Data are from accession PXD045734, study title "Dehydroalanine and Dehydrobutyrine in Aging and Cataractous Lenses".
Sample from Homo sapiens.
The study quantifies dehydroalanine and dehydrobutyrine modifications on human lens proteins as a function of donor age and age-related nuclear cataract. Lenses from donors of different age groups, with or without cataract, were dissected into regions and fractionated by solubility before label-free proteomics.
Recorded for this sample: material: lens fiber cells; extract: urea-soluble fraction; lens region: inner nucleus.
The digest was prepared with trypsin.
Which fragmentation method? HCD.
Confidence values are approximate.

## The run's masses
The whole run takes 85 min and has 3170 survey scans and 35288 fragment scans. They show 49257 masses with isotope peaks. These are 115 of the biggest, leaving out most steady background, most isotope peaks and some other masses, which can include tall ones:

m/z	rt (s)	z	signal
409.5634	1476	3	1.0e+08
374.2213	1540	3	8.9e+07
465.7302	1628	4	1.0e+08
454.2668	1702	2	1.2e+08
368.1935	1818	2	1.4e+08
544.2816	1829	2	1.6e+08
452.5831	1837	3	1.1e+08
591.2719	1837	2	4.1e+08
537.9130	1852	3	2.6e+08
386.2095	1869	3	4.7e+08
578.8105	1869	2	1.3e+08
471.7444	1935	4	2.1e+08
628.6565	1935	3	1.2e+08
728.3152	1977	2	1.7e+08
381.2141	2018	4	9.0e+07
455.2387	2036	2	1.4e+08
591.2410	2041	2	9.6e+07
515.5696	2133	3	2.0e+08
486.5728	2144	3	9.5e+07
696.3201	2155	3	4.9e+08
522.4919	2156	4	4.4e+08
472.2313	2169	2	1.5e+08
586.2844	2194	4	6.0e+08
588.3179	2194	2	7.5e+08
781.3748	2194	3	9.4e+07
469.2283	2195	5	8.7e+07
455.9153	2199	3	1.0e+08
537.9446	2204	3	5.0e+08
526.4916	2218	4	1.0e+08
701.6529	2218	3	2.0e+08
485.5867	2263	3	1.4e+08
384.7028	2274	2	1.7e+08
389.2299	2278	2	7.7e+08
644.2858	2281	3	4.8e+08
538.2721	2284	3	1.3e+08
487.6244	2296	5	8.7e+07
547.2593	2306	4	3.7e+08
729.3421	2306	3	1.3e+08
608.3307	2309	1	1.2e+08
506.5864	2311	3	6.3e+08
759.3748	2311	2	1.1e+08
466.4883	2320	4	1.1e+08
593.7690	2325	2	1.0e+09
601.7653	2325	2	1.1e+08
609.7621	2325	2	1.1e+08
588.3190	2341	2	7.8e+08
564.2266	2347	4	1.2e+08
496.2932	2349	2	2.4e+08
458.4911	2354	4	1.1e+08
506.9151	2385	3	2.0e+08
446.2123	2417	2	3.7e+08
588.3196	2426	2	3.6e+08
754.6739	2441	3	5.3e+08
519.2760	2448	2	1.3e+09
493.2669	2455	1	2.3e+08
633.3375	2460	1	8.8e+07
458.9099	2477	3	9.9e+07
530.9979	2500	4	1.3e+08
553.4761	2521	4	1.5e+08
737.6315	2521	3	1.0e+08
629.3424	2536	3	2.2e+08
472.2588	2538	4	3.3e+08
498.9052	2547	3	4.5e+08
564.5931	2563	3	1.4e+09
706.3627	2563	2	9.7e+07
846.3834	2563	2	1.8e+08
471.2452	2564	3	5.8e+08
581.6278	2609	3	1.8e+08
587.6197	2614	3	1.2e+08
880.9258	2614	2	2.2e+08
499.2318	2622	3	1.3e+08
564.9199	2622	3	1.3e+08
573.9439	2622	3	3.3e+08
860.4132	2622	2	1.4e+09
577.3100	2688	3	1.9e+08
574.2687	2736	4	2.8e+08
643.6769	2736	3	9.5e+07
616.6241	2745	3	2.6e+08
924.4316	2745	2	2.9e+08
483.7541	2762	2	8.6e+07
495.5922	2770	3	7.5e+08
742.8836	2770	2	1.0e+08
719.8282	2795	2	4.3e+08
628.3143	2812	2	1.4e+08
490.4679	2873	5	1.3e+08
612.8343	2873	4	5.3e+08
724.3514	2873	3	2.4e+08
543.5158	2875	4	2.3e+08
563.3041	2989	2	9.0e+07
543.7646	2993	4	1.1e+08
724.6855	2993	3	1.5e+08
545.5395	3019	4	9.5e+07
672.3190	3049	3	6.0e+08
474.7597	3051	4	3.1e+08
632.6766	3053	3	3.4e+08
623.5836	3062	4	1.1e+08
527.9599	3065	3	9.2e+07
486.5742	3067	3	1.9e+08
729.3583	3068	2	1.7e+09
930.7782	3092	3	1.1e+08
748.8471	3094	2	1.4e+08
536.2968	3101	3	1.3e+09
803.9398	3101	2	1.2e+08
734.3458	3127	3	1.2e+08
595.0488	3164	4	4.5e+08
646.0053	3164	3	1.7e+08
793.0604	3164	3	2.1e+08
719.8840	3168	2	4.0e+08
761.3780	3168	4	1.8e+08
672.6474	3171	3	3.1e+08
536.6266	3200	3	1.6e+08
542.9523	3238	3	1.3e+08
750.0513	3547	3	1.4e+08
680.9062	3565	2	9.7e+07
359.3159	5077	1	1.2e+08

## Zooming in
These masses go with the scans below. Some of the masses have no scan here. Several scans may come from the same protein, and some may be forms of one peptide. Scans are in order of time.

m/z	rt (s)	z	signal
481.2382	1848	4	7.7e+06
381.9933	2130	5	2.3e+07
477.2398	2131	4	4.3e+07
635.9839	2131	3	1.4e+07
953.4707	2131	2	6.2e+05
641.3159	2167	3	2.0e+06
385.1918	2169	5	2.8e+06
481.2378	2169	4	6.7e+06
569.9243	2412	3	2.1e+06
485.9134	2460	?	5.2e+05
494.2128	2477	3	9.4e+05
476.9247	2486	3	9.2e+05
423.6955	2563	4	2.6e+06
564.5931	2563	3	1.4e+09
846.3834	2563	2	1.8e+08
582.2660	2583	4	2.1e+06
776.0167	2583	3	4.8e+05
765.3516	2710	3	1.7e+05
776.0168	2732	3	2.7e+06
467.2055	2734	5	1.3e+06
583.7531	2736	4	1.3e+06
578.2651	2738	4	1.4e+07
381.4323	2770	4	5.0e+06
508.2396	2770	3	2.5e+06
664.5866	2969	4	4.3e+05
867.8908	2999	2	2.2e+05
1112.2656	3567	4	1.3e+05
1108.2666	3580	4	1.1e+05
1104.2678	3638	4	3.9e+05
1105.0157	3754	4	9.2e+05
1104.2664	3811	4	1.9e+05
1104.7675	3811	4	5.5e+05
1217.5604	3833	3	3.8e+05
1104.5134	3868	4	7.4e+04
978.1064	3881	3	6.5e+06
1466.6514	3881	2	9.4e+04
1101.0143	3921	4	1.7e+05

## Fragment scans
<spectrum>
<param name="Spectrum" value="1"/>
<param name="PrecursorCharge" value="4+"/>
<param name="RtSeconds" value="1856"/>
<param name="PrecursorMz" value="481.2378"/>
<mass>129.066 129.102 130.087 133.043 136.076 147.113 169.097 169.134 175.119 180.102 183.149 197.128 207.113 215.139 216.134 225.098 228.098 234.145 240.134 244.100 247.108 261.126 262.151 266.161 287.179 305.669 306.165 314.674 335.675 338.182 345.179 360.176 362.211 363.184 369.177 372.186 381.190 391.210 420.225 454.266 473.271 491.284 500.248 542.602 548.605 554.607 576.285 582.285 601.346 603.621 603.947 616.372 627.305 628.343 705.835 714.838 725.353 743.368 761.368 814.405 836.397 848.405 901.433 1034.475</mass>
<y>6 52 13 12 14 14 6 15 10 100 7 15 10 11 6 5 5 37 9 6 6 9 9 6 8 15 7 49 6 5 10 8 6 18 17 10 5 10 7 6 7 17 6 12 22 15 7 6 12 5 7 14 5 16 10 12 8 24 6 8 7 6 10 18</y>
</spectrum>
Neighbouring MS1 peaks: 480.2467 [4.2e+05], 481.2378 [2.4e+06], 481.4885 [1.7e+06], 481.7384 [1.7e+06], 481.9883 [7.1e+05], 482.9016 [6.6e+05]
Fragment matches:
mz,ion
147.113,y1
234.145,y2
363.184,y3
491.284,y4
628.343,y5
314.674,y5++
743.368,y6
372.186,y6++
814.405,y7
901.433,y8
554.607,y14+++
603.621,y15+++
261.126,b2
129.102,y1-H2O
130.087,y1-NH3
216.134,y2-H2O
345.179,y3-H2O
473.271,y4-H2O
305.669,y5-H2O++
306.165,y5-NH3++
725.353,y6-H2O
627.305,y11-H2O++
705.835,y12-NH3++
197.128,b2-CH4SO
381.190,N(deam)HK internal
391.210,SFR internal
133.043,imm(C(cam))
Top hit: LM(ox)SFRPIC(cam)SAN(deam)HKESK
Conf.: 0.98

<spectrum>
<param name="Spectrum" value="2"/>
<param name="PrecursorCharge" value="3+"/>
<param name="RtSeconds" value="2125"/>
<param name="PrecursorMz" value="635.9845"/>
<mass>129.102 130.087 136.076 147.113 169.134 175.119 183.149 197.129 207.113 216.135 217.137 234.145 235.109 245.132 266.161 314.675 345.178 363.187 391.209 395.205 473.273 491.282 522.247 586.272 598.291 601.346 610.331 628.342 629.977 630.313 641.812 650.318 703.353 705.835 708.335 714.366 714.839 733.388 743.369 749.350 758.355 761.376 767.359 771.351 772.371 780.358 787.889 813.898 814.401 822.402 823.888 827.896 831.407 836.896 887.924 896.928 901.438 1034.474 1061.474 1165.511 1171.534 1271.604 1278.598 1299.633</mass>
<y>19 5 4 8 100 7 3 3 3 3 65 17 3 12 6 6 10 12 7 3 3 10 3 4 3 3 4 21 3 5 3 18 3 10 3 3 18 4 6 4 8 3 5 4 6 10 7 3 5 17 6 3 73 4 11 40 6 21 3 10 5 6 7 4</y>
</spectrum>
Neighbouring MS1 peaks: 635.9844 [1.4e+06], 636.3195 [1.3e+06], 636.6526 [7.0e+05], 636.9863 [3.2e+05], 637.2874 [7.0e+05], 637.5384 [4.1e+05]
Against scan 1, the neutral mass is about 15.99 Da lighter. Recurring here: scan 1's y2, y3, y4, y5, y5++, y6, y7 and y8. Moved by the same mass, divided by the ion's charge: that scan's b2 to 245.132, y15+++ to 598.291.
Fragment matches:
mz,ion
147.113,y1
234.145,y2
363.187,y3
491.282,y4
628.342,y5
314.675,y5++
743.369,y6
814.401,y7
901.438,y8
1061.474,y9
1271.604,y11
787.889,y13++
831.407,y14++
896.928,y15++
598.291,y15+++
245.132,b2
1278.598,b11
708.335,b12++
836.896,b14++
129.102,y1-H2O
130.087,y1-NH3
216.135,y2-H2O
345.178,y3-H2O
473.273,y4-H2O
610.331,y5-H2O
822.402,y14-H2O++
887.924,y15-H2O++
827.896,b14-H2O++
217.137,a2
629.977,p-H2O+++
630.313,p-NH3+++
207.113,SF-CO internal
235.109,SF internal
266.161,HK internal
391.209,SFR internal
395.205,HKE internal
522.247,MSFR internal
Top hit: LMSFRPIC(cam)SAN(deam)HKESK
Conf.: 0.99

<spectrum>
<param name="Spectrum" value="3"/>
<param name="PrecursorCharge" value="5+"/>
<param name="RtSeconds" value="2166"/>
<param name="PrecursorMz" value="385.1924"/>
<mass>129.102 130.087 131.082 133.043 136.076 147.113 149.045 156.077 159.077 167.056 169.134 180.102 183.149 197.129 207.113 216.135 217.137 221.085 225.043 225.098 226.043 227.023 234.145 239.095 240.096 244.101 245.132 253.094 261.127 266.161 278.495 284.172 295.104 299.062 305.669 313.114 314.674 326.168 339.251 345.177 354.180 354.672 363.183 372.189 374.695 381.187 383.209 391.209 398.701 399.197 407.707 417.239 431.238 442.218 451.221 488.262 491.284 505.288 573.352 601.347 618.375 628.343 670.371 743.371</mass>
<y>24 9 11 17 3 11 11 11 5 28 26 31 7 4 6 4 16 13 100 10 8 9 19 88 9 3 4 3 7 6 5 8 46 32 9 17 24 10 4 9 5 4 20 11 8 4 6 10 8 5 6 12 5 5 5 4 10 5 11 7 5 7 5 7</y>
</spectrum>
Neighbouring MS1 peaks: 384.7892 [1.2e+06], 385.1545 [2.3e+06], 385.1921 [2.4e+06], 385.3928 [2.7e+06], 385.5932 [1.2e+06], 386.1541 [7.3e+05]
Same neutral mass as scan 1, at another charge, but 5 min later. The peaks in common include scan 1's b2, y1, y2, y4, y5, y5++, y6 and y6++.
Fragment matches:
mz,ion
147.113,y1
234.145,y2
491.284,y4
628.343,y5
314.674,y5++
743.371,y6
372.189,y6++
407.707,y7++
451.221,y8++
261.127,b2
326.168,b5++
374.695,b6++
431.238,b7++
129.102,y1-H2O
130.087,y1-NH3
216.135,y2-H2O
345.177,y3-H2O
305.669,y5-H2O++
398.701,y7-H2O++
399.197,y7-NH3++
442.218,y8-H2O++
197.129,b2-CH4SO
381.187,N(deam)HK internal
391.209,SFR internal
488.262,SFRP internal
133.043,imm(C(cam))
Top hit: LM(ox)SFRPIC(cam)SAN(deam)HKESK
Conf.: 0.95

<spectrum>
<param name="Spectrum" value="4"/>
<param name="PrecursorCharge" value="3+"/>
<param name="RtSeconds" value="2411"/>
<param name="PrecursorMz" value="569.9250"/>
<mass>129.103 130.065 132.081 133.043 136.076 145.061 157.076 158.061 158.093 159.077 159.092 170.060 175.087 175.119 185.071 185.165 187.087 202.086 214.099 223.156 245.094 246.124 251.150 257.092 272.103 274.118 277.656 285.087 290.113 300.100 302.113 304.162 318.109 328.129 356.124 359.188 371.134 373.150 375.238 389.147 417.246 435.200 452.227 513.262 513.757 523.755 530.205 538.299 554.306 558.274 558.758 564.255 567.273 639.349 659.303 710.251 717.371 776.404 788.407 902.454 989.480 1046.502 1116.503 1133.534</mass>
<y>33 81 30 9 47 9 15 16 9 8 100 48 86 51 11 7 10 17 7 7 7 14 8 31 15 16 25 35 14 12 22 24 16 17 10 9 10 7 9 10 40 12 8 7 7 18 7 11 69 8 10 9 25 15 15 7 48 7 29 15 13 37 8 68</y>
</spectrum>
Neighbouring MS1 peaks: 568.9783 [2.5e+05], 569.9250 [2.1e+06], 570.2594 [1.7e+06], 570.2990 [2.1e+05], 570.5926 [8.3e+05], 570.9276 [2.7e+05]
Fragment matches:
mz,ion
175.119,y1
304.162,y2
417.246,y3
554.306,y4
277.656,y4++
717.371,y5
359.188,y5++
788.407,y6
902.454,y7
989.480,y8
1046.502,y9
523.755,y9++
1133.534,y10
567.273,y10++
302.113,b2
373.150,b3
158.093,y1-NH3
1116.503,y10-NH3
558.758,y10-NH3++
659.303,y11-H2O++
274.118,a2
145.061,SG internal
223.156,HI-CO internal
251.150,HI internal
272.103,W(ox)S-H2O internal
290.113,W(ox)S internal
389.147,DAW(ox) internal
136.076,imm(Y)
159.092,imm(W)
Top hit: WDAW(ox)SGSNAYHIER
Conf.: 0.75

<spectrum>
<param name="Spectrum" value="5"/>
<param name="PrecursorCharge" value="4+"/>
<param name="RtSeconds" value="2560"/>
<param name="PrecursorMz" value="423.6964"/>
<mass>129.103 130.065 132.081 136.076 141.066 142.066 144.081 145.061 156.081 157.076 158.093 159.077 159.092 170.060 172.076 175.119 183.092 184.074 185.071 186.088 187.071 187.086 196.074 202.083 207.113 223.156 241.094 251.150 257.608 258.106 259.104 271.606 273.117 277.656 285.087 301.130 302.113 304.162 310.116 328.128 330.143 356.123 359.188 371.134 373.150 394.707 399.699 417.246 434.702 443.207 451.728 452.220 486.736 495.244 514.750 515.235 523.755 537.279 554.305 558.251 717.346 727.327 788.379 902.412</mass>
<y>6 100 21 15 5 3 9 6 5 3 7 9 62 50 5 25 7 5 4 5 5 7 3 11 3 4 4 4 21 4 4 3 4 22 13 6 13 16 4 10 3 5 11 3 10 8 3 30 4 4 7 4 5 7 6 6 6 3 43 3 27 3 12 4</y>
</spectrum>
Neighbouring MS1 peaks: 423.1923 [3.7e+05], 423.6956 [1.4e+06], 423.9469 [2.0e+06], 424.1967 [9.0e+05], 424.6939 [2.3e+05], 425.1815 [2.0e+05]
Fragment matches:
mz,ion
175.119,y1
304.162,y2
417.246,y3
554.305,y4
277.656,y4++
359.188,y5++
394.707,y6++
451.728,y7++
495.244,y8++
523.755,y9++
302.113,b2
373.150,b3
158.093,y1-NH3
537.279,y4-NH3
486.736,y8-NH3++
514.750,y9-H2O++
145.061,SG internal
159.077,DA-CO internal
186.088,NA internal
187.071,DA internal
202.083,SN internal
223.156,HI-CO internal
241.094,GSN-H2O internal
251.150,HI internal
259.104,GSN internal
301.130,YH internal
330.143,GSNA internal
136.076,imm(Y)
159.092,imm(W)
Top hit: WDAWSGSNAYHIER
Conf.: 0.99

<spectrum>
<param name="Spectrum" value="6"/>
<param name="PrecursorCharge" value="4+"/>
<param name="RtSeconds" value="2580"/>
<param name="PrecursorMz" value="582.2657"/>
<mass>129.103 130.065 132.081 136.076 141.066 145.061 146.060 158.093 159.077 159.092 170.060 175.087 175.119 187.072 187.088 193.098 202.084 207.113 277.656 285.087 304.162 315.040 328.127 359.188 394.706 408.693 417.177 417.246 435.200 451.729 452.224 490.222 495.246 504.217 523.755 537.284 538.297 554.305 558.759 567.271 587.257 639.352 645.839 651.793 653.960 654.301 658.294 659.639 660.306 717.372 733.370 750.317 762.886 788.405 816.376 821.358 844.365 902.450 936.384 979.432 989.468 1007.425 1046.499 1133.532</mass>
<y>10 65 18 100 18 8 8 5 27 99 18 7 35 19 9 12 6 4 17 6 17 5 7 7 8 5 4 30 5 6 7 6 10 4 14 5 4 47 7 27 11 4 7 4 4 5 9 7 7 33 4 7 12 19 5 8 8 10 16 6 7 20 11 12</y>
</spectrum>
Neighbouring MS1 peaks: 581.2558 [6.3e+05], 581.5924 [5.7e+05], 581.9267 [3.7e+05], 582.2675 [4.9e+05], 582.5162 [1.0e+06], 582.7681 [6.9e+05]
Relative to scan 5, this peptide measures about 634.28 Da heavier. The peaks in common include that scan's y3, y4, y4++, y5++, y6++, y7++, y8++ and y9++. Moved by the same mass: scan 5's b2 to 936.384 (b7 here), b3 to 1007.425 (b8 here).
Fragment matches:
mz,ion
175.119,y1
304.162,y2
417.246,y3
554.305,y4
277.656,y4++
717.372,y5
359.188,y5++
788.405,y6
394.706,y6++
902.450,y7
451.729,y7++
495.246,y8++
1046.499,y9
523.755,y9++
1133.532,y10
567.271,y10++
660.306,y11++
659.639,y16+++
187.072,b2
821.358,b6
936.384,b7
1007.425,b8
504.217,b8++
158.093,y1-NH3
537.284,y4-NH3
558.759,y10-NH3++
651.793,y11-NH3++
159.077,a2
979.432,a8
145.061,SG internal
202.084,SN internal
587.257,PRW(diox)D internal
658.294,PRW(diox)DA internal
136.076,imm(Y)
159.092,imm(W)
Top hit: GEYPRW(diox)DAWSGSNAYHIER
Conf.: 0.85

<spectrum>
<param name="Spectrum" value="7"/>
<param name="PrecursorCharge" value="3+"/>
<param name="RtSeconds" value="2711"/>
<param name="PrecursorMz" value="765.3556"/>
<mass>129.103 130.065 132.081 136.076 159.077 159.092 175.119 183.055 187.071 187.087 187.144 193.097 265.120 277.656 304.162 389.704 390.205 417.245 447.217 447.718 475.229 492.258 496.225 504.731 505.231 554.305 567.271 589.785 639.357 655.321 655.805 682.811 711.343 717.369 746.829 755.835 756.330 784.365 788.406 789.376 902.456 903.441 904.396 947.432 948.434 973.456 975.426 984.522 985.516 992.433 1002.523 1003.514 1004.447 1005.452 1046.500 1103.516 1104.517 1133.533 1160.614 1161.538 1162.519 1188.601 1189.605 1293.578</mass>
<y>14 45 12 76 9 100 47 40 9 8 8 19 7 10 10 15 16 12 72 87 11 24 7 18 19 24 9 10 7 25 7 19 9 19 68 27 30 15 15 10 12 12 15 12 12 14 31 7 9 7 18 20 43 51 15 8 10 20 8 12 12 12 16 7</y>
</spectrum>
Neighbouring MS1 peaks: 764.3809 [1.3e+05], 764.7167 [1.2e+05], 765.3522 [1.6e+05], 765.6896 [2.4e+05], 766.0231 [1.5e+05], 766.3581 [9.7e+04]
Relative to scan 6, this peptide measures about 31.99 Da lighter. Recurring here: that scan's y4, y4++, y5, y6, y7, y9, y10 and y10++. Moved by the same mass: scan 6's b7 to 904.396, b8 to 975.426.
Fragment matches:
mz,ion
175.119,y1
304.162,y2
417.245,y3
554.305,y4
277.656,y4++
717.369,y5
788.406,y6
902.456,y7
1046.500,y9
1133.533,y10
567.271,y10++
187.071,b2
904.396,b7
975.426,b8
159.077,a2
947.432,a8
136.076,imm(Y)
159.092,imm(W)
948.434,a8 13C
Top hit: GEYPRWDAWSGSNAYHIER
Conf.: 0.99

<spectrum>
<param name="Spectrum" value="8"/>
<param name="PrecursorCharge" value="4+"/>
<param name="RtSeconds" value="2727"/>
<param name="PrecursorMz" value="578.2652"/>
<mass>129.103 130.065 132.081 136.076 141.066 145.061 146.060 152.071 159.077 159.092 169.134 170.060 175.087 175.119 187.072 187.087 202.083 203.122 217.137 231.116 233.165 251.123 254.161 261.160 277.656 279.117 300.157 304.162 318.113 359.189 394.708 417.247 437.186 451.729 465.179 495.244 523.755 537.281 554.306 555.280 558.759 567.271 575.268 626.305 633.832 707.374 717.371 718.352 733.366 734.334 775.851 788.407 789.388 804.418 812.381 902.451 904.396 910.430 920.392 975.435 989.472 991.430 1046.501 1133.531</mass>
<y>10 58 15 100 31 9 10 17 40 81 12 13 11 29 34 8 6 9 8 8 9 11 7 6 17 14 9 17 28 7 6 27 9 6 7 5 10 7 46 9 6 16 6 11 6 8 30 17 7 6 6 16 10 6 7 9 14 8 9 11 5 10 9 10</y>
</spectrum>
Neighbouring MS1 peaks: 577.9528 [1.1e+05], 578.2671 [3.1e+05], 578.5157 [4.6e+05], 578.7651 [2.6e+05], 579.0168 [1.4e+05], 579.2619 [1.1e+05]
Fragment matches:
mz,ion
175.119,y1
304.162,y2
417.247,y3
554.306,y4
277.656,y4++
717.371,y5
359.189,y5++
788.407,y6
394.708,y6++
902.451,y7
451.729,y7++
989.472,y8
495.244,y8++
1046.501,y9
523.755,y9++
1133.531,y10
567.271,y10++
187.072,b2
904.396,b7
975.435,b8
537.281,y4-NH3
558.759,y10-NH3++
159.077,a2
145.061,SG internal
202.083,SN internal
254.161,PR internal
626.305,PRWDA internal
136.076,imm(Y)
159.092,imm(W)
Top hit: GEYPRWDAW(ox)SGSNAYHIER
Conf.: 0.35
Alternatives: GEYPRW(ox)DAWSGSNAYHIER [0.20]; GEYP(ox)RWDAWSGSNAYHIER [0.15]

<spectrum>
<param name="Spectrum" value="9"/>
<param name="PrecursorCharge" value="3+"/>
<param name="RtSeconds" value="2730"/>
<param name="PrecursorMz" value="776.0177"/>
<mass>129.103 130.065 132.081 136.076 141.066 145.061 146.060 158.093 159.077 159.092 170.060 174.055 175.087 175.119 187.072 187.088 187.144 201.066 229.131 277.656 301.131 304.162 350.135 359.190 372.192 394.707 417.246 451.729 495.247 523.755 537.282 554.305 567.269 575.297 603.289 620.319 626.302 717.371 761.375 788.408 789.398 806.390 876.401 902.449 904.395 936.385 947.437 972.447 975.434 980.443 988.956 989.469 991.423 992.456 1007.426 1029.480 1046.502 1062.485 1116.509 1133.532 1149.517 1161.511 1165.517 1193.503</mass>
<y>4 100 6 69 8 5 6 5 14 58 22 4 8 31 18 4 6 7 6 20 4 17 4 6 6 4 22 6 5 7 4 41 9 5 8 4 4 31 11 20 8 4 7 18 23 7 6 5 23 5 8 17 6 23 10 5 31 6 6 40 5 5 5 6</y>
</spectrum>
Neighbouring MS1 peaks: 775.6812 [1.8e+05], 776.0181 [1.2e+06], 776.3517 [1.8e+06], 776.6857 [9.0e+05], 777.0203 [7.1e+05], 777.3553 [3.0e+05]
Same neutral mass as scan 6, in a different charge state, but 2 min later. A modification may sit on another residue here, which would move the fragments between the two sites. The peaks in common include that scan's y6++, y7, y7++, y8++, y9, y9++, y10 and y10++.
Fragment matches:
mz,ion
175.119,y1
304.162,y2
417.246,y3
554.305,y4
277.656,y4++
717.371,y5
359.190,y5++
788.408,y6
394.707,y6++
902.449,y7
451.729,y7++
495.247,y8++
1046.502,y9
523.755,y9++
1133.532,y10
567.269,y10++
988.956,y16++
187.072,b2
350.135,b3
603.289,b5
904.395,b7
975.434,b8
1193.503,b9
158.093,y1-NH3
537.282,y4-NH3
972.447,y8-NH3
1029.480,y9-NH3
1116.509,y10-NH3
980.443,y16-NH3++
159.077,a2
575.297,a5
876.401,a7
947.437,a8
145.061,SG internal
301.131,YH internal
626.302,PRWDA internal
136.076,imm(Y)
159.092,imm(W)
Top hit: GEYPRWDAW(diox)SGSNAYHIER
Conf.: 0.75
Alternatives: GEYPRW(diox)DAWSGSNAYHIER [0.10]

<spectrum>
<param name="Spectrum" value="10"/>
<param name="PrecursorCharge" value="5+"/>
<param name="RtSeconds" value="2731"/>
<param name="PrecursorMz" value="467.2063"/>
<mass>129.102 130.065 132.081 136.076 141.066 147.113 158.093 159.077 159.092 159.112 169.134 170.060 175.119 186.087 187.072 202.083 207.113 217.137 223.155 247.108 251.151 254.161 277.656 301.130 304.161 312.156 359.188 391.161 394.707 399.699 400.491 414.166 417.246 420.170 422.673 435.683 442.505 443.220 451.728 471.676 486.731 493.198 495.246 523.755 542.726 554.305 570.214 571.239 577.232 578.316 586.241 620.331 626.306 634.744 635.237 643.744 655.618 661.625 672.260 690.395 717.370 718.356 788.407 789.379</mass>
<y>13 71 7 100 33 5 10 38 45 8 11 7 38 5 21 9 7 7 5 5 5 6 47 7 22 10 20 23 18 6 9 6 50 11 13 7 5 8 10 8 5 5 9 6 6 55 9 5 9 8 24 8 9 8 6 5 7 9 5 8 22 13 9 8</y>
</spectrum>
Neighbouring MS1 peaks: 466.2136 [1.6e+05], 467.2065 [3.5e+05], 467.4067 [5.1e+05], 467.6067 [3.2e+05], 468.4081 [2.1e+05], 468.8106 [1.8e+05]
Compared with scan 7, this peptide measures about 37.95 Da heavier. The peaks in common include that scan's b2, y1, y2, y3, y4, y4++, y5 and y6.
Fragment matches:
mz,ion
175.119,y1
304.161,y2
417.246,y3
554.305,y4
277.656,y4++
717.370,y5
359.188,y5++
788.407,y6
394.707,y6++
451.728,y7++
495.246,y8++
523.755,y9++
661.625,y16+++
187.072,b2
471.676,b7++
672.260,b11++
158.093,y1-NH3
443.220,y7-NH3++
486.731,y8-NH3++
634.744,b10-H2O++
635.237,b10-NH3++
159.077,a2
186.087,NA internal
202.083,SN internal
223.155,HI-CO internal
251.151,HI internal
254.161,PR internal
301.130,YH internal
136.076,imm(Y)
159.092,imm(W)
Top hit: GEYPRWDAWSGSNAYHIER and a potassium ion in place of a proton (+37.956 Da), position not fixed by the fragments
Conf.: 0.90

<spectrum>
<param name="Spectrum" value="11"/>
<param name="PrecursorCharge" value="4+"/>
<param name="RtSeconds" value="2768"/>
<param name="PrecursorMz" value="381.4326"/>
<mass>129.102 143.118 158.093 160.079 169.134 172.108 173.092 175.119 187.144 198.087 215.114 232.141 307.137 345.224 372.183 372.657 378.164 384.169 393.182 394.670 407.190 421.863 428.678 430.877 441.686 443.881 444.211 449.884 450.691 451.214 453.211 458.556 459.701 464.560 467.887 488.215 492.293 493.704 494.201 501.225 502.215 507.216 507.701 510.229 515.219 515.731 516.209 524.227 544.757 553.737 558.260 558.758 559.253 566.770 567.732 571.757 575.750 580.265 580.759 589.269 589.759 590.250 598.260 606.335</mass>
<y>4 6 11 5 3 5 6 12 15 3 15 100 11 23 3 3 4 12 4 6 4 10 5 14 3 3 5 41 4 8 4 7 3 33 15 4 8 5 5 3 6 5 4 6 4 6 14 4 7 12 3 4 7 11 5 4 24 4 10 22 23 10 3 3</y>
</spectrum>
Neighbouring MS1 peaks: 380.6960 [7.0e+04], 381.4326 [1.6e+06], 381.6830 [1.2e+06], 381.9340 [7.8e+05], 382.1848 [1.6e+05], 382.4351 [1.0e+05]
Fragment matches:
mz,ion
175.119,y1
232.141,y2
345.224,y3
492.293,y4
606.335,y5
515.731,y8++
589.269,y9++
393.182,y9+++
430.877,y10+++
464.560,y11+++
394.670,b6++
516.209,b8++
158.093,y1-NH3
215.114,y2-NH3
580.265,y9-H2O++
580.759,y9-NH3++
507.701,b8-NH3++
Top hit: MTIFEKENFIGR plus a calcium ion in place of two protons (+37.947 Da), site not determined
Conf.: 0.90

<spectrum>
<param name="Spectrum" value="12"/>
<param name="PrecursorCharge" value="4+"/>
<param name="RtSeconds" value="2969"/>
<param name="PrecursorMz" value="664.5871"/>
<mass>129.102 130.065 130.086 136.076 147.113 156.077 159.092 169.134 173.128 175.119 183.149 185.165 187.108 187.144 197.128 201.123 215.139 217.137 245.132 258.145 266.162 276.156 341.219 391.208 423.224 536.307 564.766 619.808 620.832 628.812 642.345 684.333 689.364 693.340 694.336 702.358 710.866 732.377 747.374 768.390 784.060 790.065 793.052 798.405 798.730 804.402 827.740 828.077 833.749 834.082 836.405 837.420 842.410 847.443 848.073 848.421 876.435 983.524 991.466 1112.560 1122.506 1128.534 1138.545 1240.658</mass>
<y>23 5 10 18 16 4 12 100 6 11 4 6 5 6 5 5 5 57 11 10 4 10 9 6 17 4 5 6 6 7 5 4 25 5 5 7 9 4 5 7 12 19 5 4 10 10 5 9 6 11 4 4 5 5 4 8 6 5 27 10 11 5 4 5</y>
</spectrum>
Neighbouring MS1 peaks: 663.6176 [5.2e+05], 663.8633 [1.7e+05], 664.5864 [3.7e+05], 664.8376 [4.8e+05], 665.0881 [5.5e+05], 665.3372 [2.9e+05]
Fragment matches:
mz,ion
147.113,y1
276.156,y2
423.224,y3
536.307,y4
768.390,y6
983.524,y8
1112.560,y9
1240.658,y10
620.832,y10++
689.364,y11++
245.132,b2
732.377,b6
836.405,b14++
129.102,y1-H2O
130.086,y1-NH3
258.145,y2-H2O
217.137,a2
391.208,SFR internal
Top hit: LMSFRPIC(cam)SANHKESKMTIFEK with an M+1 precursor
Conf.: 0.80
Alternatives: LMSFRPIC(cam)SAN(deam)HKESKMTIFEK [0.20]

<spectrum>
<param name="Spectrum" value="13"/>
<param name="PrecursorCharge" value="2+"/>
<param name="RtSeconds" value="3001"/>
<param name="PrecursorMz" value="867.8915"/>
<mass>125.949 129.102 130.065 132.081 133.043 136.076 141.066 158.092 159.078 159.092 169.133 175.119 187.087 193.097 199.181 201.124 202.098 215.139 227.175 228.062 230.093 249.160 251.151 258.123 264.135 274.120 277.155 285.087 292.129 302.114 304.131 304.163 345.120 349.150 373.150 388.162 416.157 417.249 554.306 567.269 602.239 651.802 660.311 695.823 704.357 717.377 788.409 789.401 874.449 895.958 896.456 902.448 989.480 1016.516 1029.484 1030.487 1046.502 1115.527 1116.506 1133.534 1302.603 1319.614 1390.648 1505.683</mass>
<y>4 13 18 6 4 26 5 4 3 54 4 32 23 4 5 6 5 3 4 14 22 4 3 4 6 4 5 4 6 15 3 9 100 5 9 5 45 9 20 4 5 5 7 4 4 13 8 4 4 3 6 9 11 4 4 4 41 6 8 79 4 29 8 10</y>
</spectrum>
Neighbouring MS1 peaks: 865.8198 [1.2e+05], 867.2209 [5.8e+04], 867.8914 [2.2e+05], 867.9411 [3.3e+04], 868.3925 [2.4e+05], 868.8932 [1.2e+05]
Relative to scan 5, this peptide measures about 43.01 Da heavier. Recurring here: that scan's y1, y2, y3 and y4. Shifted by that mass: scan 5's b2 to 345.120, b3 to 416.157.
Fragment matches:
mz,ion
175.119,y1
304.163,y2
417.249,y3
554.306,y4
717.377,y5
788.409,y6
902.448,y7
989.480,y8
1046.502,y9
1133.534,y10
567.269,y10++
1319.614,y11
660.311,y11++
1390.648,y12
695.823,y12++
1505.683,y13
230.093,b1
345.120,b2
416.157,b3
602.239,b4
158.092,y1-NH3
1029.484,y9-NH3
1115.527,y10-H2O
1116.506,y10-NH3
1302.603,y11-NH3
651.802,y11-NH3++
202.098,a1
388.162,a3
251.151,HI internal
258.123,AW internal
274.120,WS internal
349.150,NAY internal
373.150,DAW internal
136.076,imm(Y)
159.092,imm(W)
1030.487,y9-NH3 13C
Top hit: (carb)-WDAWSGSNAYHIER
Conf.: 0.90

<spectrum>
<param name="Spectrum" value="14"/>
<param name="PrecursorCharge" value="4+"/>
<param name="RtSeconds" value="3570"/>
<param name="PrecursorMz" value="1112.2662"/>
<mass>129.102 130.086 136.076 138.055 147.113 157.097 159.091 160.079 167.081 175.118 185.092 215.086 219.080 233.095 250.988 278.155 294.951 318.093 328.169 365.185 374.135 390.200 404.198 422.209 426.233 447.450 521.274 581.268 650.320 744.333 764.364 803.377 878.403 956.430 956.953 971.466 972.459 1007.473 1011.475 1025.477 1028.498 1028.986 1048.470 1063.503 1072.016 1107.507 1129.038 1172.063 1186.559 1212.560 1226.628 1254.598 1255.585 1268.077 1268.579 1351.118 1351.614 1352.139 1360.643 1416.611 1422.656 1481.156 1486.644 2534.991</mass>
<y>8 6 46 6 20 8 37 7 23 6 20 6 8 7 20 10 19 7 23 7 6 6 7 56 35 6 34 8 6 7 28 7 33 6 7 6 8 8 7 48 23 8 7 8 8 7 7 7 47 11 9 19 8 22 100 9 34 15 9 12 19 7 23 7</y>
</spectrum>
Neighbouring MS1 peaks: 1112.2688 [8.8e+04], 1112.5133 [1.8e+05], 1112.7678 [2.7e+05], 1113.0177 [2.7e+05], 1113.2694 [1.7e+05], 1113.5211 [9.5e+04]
Fragment matches:
mz,ion
147.113,y1
278.155,y2
365.185,y3
422.209,y4
521.274,y5
650.320,y6
764.364,y7
878.403,y8
1025.477,y9
1268.579,y11
1486.644,y13
956.430,y17++
233.095,b2
971.466,b15++
1129.038,b18++
1186.559,b19++
1268.077,b20++
129.102,y1-H2O
130.086,y1-NH3
404.198,y4-H2O
1007.473,y9-H2O
1422.656,y13-CH4SO
215.086,b2-H2O
328.169,b3-H2O
1351.118,b22-H2O++
1351.614,b22-NH3++
157.097,VG internal
167.081,PS-H2O internal
185.092,PS internal
219.080,AM(ox) internal
318.093,SDD internal
390.200,IFE internal
426.233,PSLQ internal
136.076,imm(Y)
159.091,imm(W)
Top hit: MTIFEKENFIGRQW(diox)EISDDYPSLQAM(ox)GWFNNEVGSMK
Conf.: 0.30

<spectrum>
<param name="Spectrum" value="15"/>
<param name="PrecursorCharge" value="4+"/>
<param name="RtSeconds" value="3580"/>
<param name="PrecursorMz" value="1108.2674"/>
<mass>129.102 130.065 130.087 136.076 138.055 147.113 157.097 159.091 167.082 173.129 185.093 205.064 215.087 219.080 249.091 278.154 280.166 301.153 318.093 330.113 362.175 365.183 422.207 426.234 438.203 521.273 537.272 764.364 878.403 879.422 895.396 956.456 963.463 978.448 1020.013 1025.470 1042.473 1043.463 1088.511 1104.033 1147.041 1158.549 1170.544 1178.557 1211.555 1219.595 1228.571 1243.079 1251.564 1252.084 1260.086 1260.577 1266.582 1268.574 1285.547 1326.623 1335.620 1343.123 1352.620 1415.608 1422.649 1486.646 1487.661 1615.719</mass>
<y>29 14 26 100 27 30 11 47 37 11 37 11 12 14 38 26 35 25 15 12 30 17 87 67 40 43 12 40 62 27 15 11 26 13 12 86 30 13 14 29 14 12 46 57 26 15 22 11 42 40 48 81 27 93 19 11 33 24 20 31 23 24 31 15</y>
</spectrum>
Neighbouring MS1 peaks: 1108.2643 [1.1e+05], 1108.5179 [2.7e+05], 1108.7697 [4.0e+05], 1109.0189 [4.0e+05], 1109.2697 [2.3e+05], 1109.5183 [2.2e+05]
Fragment matches:
mz,ion
147.113,y1
278.154,y2
365.183,y3
422.207,y4
521.273,y5
764.364,y7
878.403,y8
1025.470,y9
1211.555,y10
1268.574,y11
1415.608,y12
1486.646,y13
956.456,y17++
249.091,b2
362.175,b3
1326.623,b11
963.463,b15++
1020.013,b16++
1178.557,b19++
1260.086,b20++
129.102,y1-H2O
130.087,y1-NH3
1251.564,y11-NH3
1422.649,y13-CH4SO
185.093,b2-CH4SO
1343.123,b22-H2O++
157.097,VG internal
205.064,M(ox)G internal
219.080,AM(ox) internal
318.093,SDD internal
426.234,PSLQ internal
136.076,imm(Y)
159.091,imm(W)
1260.577,b20++ 13C
1487.661,y13 13C
Top hit: M(ox)TIFEKENFIGRQWEISDDYPSLQAM(ox)GWFNNEVGSMK
Conf.: 0.99

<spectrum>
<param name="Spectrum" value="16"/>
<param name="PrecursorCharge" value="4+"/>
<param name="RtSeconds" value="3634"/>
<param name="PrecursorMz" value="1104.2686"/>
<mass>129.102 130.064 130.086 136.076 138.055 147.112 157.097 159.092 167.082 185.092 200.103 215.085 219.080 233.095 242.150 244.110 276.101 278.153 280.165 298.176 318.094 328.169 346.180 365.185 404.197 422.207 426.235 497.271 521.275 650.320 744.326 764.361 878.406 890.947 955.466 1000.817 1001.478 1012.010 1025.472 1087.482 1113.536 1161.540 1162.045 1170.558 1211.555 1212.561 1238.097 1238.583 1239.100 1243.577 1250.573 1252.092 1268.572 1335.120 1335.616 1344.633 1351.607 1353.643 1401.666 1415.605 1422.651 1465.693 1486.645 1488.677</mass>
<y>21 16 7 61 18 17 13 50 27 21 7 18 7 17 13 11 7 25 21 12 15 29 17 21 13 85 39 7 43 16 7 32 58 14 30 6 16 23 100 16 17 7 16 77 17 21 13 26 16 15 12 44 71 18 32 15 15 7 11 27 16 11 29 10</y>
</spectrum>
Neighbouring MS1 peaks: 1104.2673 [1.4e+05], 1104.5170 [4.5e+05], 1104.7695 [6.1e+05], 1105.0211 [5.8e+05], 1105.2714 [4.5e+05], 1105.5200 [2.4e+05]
Against scan 15, the neutral mass is about 16.00 Da lighter. The peaks in common include scan 15's y5, y7, y8, y9, y10, y11, y12 and y13. Moved by the same mass, divided by the ion's charge: scan 15's b2 to 233.095, b3 to 346.180, b15++ to 955.466, b16++ to 1012.010, b19++ to 1170.558.
Fragment matches:
mz,ion
147.112,y1
278.153,y2
365.185,y3
422.207,y4
521.275,y5
650.320,y6
764.361,y7
878.406,y8
1025.472,y9
1211.555,y10
1268.572,y11
1415.605,y12
1486.645,y13
233.095,b2
346.180,b3
890.947,b14++
955.466,b15++
1012.010,b16++
1170.558,b19++
1252.092,b20++
129.102,y1-H2O
130.086,y1-NH3
404.197,y4-H2O
1250.573,y11-H2O
1351.607,y12-CH4SO
1422.651,y13-CH4SO
215.085,b2-H2O
328.169,b3-H2O
1161.540,b19-H2O++
1162.045,b19-NH3++
1243.577,b20-NH3++
1335.120,b22-H2O++
1335.616,b22-NH3++
157.097,VG internal
167.082,PS-H2O internal
185.092,PS internal
200.103,QA internal
219.080,AM(ox) internal
242.150,LQ internal
244.110,GW internal
276.101,AM(ox)G internal
280.165,PSL-H2O internal
298.176,PSL internal
318.094,SDD internal
426.235,PSLQ internal
497.271,PSLQA internal
136.076,imm(Y)
159.092,imm(W)
1212.561,y10 13C
Top hit: MTIFEKENFIGRQWEISDDYPSLQAM(ox)GWFNNEVGSMK
Conf.: 0.99

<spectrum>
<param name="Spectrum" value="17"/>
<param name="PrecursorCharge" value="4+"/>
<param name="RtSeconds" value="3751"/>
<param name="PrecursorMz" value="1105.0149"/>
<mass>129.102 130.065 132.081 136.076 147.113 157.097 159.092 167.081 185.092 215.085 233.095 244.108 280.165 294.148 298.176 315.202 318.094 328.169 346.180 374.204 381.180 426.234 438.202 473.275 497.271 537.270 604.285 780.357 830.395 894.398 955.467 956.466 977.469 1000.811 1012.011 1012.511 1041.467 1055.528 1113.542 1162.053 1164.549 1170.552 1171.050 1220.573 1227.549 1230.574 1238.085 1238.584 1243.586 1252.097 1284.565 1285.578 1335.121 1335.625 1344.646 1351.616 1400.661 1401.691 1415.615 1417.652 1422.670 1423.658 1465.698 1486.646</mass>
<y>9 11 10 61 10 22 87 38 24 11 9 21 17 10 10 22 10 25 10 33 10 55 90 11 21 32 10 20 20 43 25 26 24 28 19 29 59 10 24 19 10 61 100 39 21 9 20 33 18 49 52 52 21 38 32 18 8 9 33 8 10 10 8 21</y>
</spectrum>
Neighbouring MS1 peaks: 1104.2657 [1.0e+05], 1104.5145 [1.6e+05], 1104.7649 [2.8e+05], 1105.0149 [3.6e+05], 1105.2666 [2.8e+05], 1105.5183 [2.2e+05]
Fragment matches:
mz,ion
147.113,y1
294.148,y2
381.180,y3
438.202,y4
537.270,y5
780.357,y7
894.398,y8
1041.467,y9
1227.549,y10
1284.565,y11
1415.615,y12
1486.646,y13
233.095,b2
346.180,b3
955.467,b15++
1012.011,b16++
1055.528,b17++
1170.552,b19++
1400.661,b23++
129.102,y1-H2O
374.204,y4-CH4SO
473.275,y5-CH4SO
830.395,y8-CH4SO
977.469,y9-CH4SO
1220.573,y11-CH4SO
1351.616,y12-CH4SO
215.085,b2-H2O
328.169,b3-H2O
604.285,b5-H2O
1335.121,b22-H2O++
157.097,VG internal
167.081,PS-H2O internal
185.092,PS internal
244.108,GW internal
280.165,PSL-H2O internal
298.176,PSL internal
318.094,SDD internal
426.234,PSLQ internal
497.271,PSLQA internal
136.076,imm(Y)
159.092,imm(W)
1012.511,b16++ 13C
1171.050,b19++ 13C
1285.578,y11 13C
1335.625,b22-H2O++ 13C
Top hit: MTIFEKENFIGRQWEISDDYPSLQAMGWFNNEVGSM(ox)K with an M+3 precursor
Conf.: 0.80
Alternatives: MTIFEKENFIGRQWEISDDYPSLQ(deam)AMGWFNNEVGSM(ox)K with an M+2 precursor [0.15]

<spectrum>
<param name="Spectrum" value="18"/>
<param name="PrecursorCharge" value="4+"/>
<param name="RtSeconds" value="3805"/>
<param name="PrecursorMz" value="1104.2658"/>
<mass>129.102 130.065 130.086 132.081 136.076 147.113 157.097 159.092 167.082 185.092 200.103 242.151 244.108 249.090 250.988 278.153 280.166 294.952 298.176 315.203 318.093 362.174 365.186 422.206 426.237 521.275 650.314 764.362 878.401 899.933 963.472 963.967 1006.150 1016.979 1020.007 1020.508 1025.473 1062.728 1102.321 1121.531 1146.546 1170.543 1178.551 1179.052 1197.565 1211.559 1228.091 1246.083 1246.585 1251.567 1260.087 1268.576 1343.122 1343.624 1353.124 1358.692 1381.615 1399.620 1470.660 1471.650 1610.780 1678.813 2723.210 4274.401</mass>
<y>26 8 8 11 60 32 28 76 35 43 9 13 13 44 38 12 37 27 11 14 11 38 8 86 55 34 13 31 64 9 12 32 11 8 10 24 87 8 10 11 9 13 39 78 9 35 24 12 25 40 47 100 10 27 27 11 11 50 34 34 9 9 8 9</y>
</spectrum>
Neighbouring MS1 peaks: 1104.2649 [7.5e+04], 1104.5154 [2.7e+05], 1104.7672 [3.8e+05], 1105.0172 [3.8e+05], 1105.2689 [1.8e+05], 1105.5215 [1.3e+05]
The same precursor as scan 16, but 3 min later. A modification may sit on another residue here, which would move the fragments between the two sites. The peaks in common include scan 16's y4, y5, y6, y7, y8, y9, y10 and y11.
Fragment matches:
mz,ion
147.113,y1
278.153,y2
365.186,y3
422.206,y4
521.275,y5
650.314,y6
764.362,y7
878.401,y8
1025.473,y9
1211.559,y10
1268.576,y11
1399.620,y12
1470.660,y13
249.090,b2
362.174,b3
1610.780,b13
963.472,b15++
1020.007,b16++
1178.551,b19++
1260.087,b20++
129.102,y1-H2O
130.086,y1-NH3
1251.567,y11-NH3
1381.615,y12-H2O
185.092,b2-CH4SO
298.176,b3-CH4SO
1343.122,b22-H2O++
1343.624,b22-NH3++
157.097,VG internal
200.103,QA internal
242.151,LQ internal
244.108,GW internal
318.093,SDD internal
426.237,PSLQ internal
136.076,imm(Y)
159.092,imm(W)
1020.508,b16++ 13C
1179.052,b19++ 13C
Top hit: M(ox)TIFEKENFIGRQWEISDDYPSLQAMGWFNNEVGSMK
Conf.: 0.99

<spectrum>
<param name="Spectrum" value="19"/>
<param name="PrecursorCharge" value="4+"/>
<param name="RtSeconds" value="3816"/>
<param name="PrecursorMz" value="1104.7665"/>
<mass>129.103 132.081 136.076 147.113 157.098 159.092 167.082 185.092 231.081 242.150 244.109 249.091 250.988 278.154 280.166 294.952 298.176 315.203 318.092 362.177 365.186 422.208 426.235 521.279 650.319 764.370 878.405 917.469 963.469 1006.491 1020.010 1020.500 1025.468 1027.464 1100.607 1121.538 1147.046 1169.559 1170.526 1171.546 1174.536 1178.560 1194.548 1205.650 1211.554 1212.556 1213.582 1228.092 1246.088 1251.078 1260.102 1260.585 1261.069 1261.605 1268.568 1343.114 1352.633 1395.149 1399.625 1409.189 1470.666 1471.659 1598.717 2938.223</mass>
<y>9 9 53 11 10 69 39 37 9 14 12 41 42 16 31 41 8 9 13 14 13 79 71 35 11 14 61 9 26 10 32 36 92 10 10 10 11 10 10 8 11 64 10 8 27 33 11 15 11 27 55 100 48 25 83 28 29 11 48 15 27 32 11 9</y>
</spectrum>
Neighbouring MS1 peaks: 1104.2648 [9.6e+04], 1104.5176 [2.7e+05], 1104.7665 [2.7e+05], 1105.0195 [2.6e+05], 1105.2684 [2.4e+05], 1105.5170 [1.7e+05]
Fragment matches:
mz,ion
147.113,y1
278.154,y2
365.186,y3
422.208,y4
521.279,y5
650.319,y6
764.370,y7
878.405,y8
1025.468,y9
1211.554,y10
1268.568,y11
1399.625,y12
1470.666,y13
1598.717,y14
249.091,b2
362.177,b3
963.469,b15++
1020.010,b16++
1178.560,b19++
1260.102,b20++
129.103,y1-H2O
1194.548,y10-NH3
185.092,b2-CH4SO
231.081,b2-H2O
298.176,b3-CH4SO
1169.559,b19-H2O++
1251.078,b20-H2O++
1343.114,b22-H2O++
157.098,VG internal
242.150,LQ internal
244.109,GW internal
318.092,SDD internal
426.235,PSLQ internal
136.076,imm(Y)
159.092,imm(W)
1212.556,y10 13C
1471.659,y13 13C
Top hit: M(ox)TIFEKENFIGRQWEISDDYPSLQAMGWFNNEVGSMK with an M+2 precursor
Conf.: 0.95

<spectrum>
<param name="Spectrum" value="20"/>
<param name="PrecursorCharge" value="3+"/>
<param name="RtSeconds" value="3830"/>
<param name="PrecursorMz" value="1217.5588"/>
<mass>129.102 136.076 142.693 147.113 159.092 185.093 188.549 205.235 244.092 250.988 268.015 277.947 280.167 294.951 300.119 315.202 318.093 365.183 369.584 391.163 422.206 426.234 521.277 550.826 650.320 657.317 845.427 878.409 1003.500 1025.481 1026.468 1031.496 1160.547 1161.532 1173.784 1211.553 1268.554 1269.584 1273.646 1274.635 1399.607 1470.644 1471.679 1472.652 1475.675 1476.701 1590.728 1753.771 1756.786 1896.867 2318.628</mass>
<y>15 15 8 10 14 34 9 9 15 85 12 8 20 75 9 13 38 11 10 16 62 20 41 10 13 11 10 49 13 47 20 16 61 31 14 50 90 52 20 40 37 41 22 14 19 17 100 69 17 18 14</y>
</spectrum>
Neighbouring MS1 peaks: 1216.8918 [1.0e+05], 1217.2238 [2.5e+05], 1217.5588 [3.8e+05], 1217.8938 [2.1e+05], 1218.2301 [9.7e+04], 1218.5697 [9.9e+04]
Fragment matches:
mz,ion
147.113,y1
365.183,y3
422.206,y4
521.277,y5
650.320,y6
878.409,y8
1025.481,y9
1211.553,y10
1268.554,y11
1399.607,y12
1470.644,y13
244.092,b2
391.163,b3
845.427,b7
1031.496,b8
1160.547,b9
1273.646,b10
1475.675,b12
1590.728,b13
1753.771,b14
129.102,y1-H2O
185.093,PS internal
318.093,SDD internal
426.234,PSLQ internal
136.076,imm(Y)
159.092,imm(W)
Top hit: ENFIGRQWEISDDYPSLQAMGWFNNEVGSMK with an M+2 precursor
Conf.: 0.65
Alternatives: ENFIGRQWEISDDYPSLQ(deam)AMGWFNNEVGSMK with an M+1 precursor [0.30]

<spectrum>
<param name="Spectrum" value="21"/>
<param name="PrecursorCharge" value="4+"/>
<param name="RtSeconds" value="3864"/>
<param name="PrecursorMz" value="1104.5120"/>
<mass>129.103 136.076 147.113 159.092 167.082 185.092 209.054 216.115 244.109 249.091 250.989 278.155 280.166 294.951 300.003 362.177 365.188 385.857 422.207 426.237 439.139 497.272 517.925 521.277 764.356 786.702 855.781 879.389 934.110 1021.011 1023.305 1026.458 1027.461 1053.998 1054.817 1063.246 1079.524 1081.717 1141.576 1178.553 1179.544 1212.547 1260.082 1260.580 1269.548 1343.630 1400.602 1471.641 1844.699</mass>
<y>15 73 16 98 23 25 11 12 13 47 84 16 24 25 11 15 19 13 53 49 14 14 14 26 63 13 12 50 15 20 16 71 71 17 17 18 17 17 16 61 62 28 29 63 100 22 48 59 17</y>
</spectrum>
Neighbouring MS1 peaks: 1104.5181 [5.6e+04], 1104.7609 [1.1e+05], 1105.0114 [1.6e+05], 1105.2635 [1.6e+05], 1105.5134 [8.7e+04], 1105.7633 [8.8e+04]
Relative to scan 16, this peptide measures about 0.97 Da heavier. The peaks in common include scan 16's y1, y2, y3, y4, y5 and y7. Moved by the same mass: scan 16's y8 to 879.389, y9 to 1026.458, y10 to 1212.547, y11 to 1269.548.
Fragment matches:
mz,ion
147.113,y1
278.155,y2
365.188,y3
422.207,y4
521.277,y5
764.356,y7
879.389,y8
1026.458,y9
1212.547,y10
1269.548,y11
1400.602,y12
1471.641,y13
249.091,b2
362.177,b3
1178.553,b19++
1260.082,b20++
1179.544,b29+++
129.103,y1-H2O
185.092,b2-CH4SO
1343.630,b22-NH3++
216.115,GW-CO internal
244.109,GW internal
426.237,PSLQ internal
497.272,PSLQA internal
136.076,imm(Y)
159.092,imm(W)
1027.461,y9 13C
1260.580,b20++ 13C
Top hit: M(ox)TIFEKENFIGRQWEISDDYPSLQAMGWFN(deam)NEVGSMK
Conf.: 0.80
Alternatives: M(ox)TIFEKENFIGRQWEISDDYPSLQAMGWFNN(deam)EVGSMK [0.05]

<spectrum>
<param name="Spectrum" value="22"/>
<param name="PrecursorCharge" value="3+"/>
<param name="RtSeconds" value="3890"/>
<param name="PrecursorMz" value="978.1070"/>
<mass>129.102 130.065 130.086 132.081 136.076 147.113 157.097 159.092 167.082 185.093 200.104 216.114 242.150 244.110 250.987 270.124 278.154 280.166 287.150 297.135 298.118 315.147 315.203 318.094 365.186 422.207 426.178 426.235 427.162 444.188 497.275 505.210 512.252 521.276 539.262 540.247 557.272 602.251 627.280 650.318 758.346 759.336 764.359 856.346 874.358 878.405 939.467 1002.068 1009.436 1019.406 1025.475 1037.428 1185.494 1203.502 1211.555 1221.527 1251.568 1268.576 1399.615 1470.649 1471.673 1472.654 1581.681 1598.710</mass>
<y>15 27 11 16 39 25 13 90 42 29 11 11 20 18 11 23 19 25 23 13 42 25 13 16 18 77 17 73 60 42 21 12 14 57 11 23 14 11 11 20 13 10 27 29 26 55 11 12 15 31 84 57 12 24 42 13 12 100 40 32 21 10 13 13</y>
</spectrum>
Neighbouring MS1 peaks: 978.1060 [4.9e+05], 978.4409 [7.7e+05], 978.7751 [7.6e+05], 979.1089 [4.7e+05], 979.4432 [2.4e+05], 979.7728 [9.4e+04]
Compared with scan 18, this peptide measures about 1481.73 Da lighter. Shared peaks include scan 18's y6, y7, y8, y9, y10, y11, y12 and y13.
Fragment matches:
mz,ion
147.113,y1
278.154,y2
365.186,y3
422.207,y4
521.276,y5
650.318,y6
764.359,y7
878.405,y8
1025.475,y9
1211.555,y10
1268.576,y11
1399.615,y12
1470.649,y13
1598.710,y14
315.147,b2
444.188,b3
557.272,b4
759.336,b6
874.358,b7
1037.428,b8
129.102,y1-H2O
130.086,y1-NH3
1581.681,y14-NH3
297.135,b2-H2O
298.118,b2-NH3
426.178,b3-H2O
427.162,b3-NH3
539.262,b4-H2O
540.247,b4-NH3
627.280,b5-NH3
856.346,b7-H2O
1019.406,b8-H2O
1203.502,b10-H2O
287.150,a2
157.097,VG internal
167.082,PS-H2O internal
185.093,PS internal
200.104,QA internal
216.114,GW-CO internal
242.150,LQ internal
244.110,GW internal
318.094,SDD internal
426.235,PSLQ internal
497.275,PSLQA internal
136.076,imm(Y)
159.092,imm(W)
Top hit: QWEISDDYPSLQAMGWFNNEVGSMK
Conf.: 0.99

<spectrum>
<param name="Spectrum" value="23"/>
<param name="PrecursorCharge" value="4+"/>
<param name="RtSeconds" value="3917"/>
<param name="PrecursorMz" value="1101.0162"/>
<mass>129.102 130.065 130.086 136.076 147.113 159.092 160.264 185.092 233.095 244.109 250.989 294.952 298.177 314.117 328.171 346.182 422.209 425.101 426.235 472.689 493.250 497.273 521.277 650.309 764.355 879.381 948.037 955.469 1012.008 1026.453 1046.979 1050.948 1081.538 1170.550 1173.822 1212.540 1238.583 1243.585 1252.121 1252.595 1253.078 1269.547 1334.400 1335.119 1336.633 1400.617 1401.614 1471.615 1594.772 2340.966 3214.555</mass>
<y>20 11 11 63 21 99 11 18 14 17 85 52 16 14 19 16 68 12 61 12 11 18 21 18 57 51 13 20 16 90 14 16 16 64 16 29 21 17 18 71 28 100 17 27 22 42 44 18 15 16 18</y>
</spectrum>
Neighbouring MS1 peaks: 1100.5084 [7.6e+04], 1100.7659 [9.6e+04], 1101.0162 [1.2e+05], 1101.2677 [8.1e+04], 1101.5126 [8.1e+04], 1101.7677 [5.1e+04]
Fragment matches:
mz,ion
147.113,y1
422.209,y4
521.277,y5
650.309,y6
764.355,y7
879.381,y8
1026.453,y9
1212.540,y10
1269.547,y11
1400.617,y12
1471.615,y13
233.095,b2
346.182,b3
493.250,b4
955.469,b15++
1012.008,b16++
1170.550,b19++
129.102,y1-H2O
130.086,y1-NH3
328.171,b3-H2O
1243.585,b20-NH3++
1335.119,b22-H2O++
185.092,PS internal
244.109,GW internal
298.177,PSL internal
426.235,PSLQ internal
497.273,PSLQA internal
136.076,imm(Y)
159.092,imm(W)
1401.614,y12 13C
Top hit: MTIFEKENFIGRQWEISDDYPSLQAMGWFN(deam)NEVGSMK with an M+2 precursor
Conf.: 0.80
Alternatives: MTIFEKENFIGRQWEISDDYPSLQAMGWFNN(deam)EVGSMK with an M+2 precursor [0.10]

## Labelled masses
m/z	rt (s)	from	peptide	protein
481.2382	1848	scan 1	LM(ox)SFRPIC(cam)SAN(deam)HKESK	CRYBA1
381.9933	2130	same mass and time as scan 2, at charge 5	LMSFRPIC(cam)SAN(deam)HKESK	CRYBA1
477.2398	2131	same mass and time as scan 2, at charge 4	LMSFRPIC(cam)SAN(deam)HKESK	CRYBA1
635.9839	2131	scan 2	LMSFRPIC(cam)SAN(deam)HKESK	CRYBA1
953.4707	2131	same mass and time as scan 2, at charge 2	LMSFRPIC(cam)SAN(deam)HKESK	CRYBA1
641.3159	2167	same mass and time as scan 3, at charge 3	LM(ox)SFRPIC(cam)SAN(deam)HKESK	CRYBA1
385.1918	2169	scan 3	LM(ox)SFRPIC(cam)SAN(deam)HKESK	CRYBA1
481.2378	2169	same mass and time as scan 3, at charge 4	LM(ox)SFRPIC(cam)SAN(deam)HKESK	CRYBA1
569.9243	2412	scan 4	WDAW(ox)SGSNAYHIER (uncertain)	CRYBA1, if the peptide is right
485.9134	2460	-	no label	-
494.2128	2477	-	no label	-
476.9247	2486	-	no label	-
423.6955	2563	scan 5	WDAWSGSNAYHIER	CRYBA1
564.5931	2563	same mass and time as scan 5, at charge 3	WDAWSGSNAYHIER	CRYBA1
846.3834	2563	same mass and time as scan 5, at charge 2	WDAWSGSNAYHIER	CRYBA1
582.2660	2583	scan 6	GEYPRW(diox)DAWSGSNAYHIER	CRYBA1
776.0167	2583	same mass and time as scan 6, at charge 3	GEYPRW(diox)DAWSGSNAYHIER	CRYBA1
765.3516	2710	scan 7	GEYPRWDAWSGSNAYHIER	CRYBA1
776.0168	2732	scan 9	GEYPRWDAW(diox)SGSNAYHIER (site uncertain)	CRYBA1
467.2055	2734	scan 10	GEYPRWDAWSGSNAYHIER with a potassium ion in place of a proton (+37.956 Da) (unlocalised)	CRYBA1
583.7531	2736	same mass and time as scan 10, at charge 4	GEYPRWDAWSGSNAYHIER with a potassium ion in place of a proton (+37.956 Da) (unlocalised)	CRYBA1
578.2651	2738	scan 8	GEYPRWDAW(ox)SGSNAYHIER (only a guess)	CRYBA1, if the peptide is right
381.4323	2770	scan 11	MTIFEKENFIGR plus a calcium ion in place of two protons (+37.947 Da), site not determined	CRYBA1
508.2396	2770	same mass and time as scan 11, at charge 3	MTIFEKENFIGR, carrying a calcium ion in place of two protons (+37.947 Da) at an undetermined site	CRYBA1
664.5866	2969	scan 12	LMSFRPIC(cam)SANHKESKMTIFEK with an M+1 precursor (uncertain)	CRYBA1
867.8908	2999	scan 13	(carb)-WDAWSGSNAYHIER	CRYBA1
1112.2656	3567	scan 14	MTIFEKENFIGRQW(diox)EISDDYPSLQAM(ox)GWFNNEVGSMK (only a guess)	CRYBA1, if the peptide is right
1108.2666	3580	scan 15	M(ox)TIFEKENFIGRQWEISDDYPSLQAM(ox)GWFNNEVGSMK	CRYBA1
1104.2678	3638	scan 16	MTIFEKENFIGRQWEISDDYPSLQAM(ox)GWFNNEVGSMK	CRYBA1
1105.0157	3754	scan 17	MTIFEKENFIGRQWEISDDYPSLQAMGWFNNEVGSM(ox)K with an M+3 precursor (uncertain)	CRYBA1
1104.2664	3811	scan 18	M(ox)TIFEKENFIGRQWEISDDYPSLQAMGWFNNEVGSMK	CRYBA1
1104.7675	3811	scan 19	M(ox)TIFEKENFIGRQWEISDDYPSLQAMGWFNNEVGSMK with an M+2 precursor	CRYBA1
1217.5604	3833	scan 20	ENFIGRQWEISDDYPSLQAMGWFNNEVGSMK with an M+2 precursor (uncertain)	CRYBA1
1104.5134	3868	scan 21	M(ox)TIFEKENFIGRQWEISDDYPSLQAMGWFN(deam)NEVGSMK (site uncertain)	CRYBA1
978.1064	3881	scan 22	QWEISDDYPSLQAMGWFNNEVGSMK	CRYBA1
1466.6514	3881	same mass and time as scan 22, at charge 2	QWEISDDYPSLQAMGWFNNEVGSMK	CRYBA1
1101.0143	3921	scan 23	MTIFEKENFIGRQWEISDDYPSLQAMGWFN(deam)NEVGSMK with an M+2 precursor (uncertain)	CRYBA1

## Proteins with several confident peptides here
- Scans 1, 2, 3, 5, 6, 7, 9, 10, 11, 12, 13, 15, 16, 17, 18, 19, 20, 21, 22 and 23: 8 peptides of Beta-crystallin A3 (CRYBA1, P05813). These scans cover residues 91-162 of its 215 residues. Scans 4, 8 and 14 may belong here too.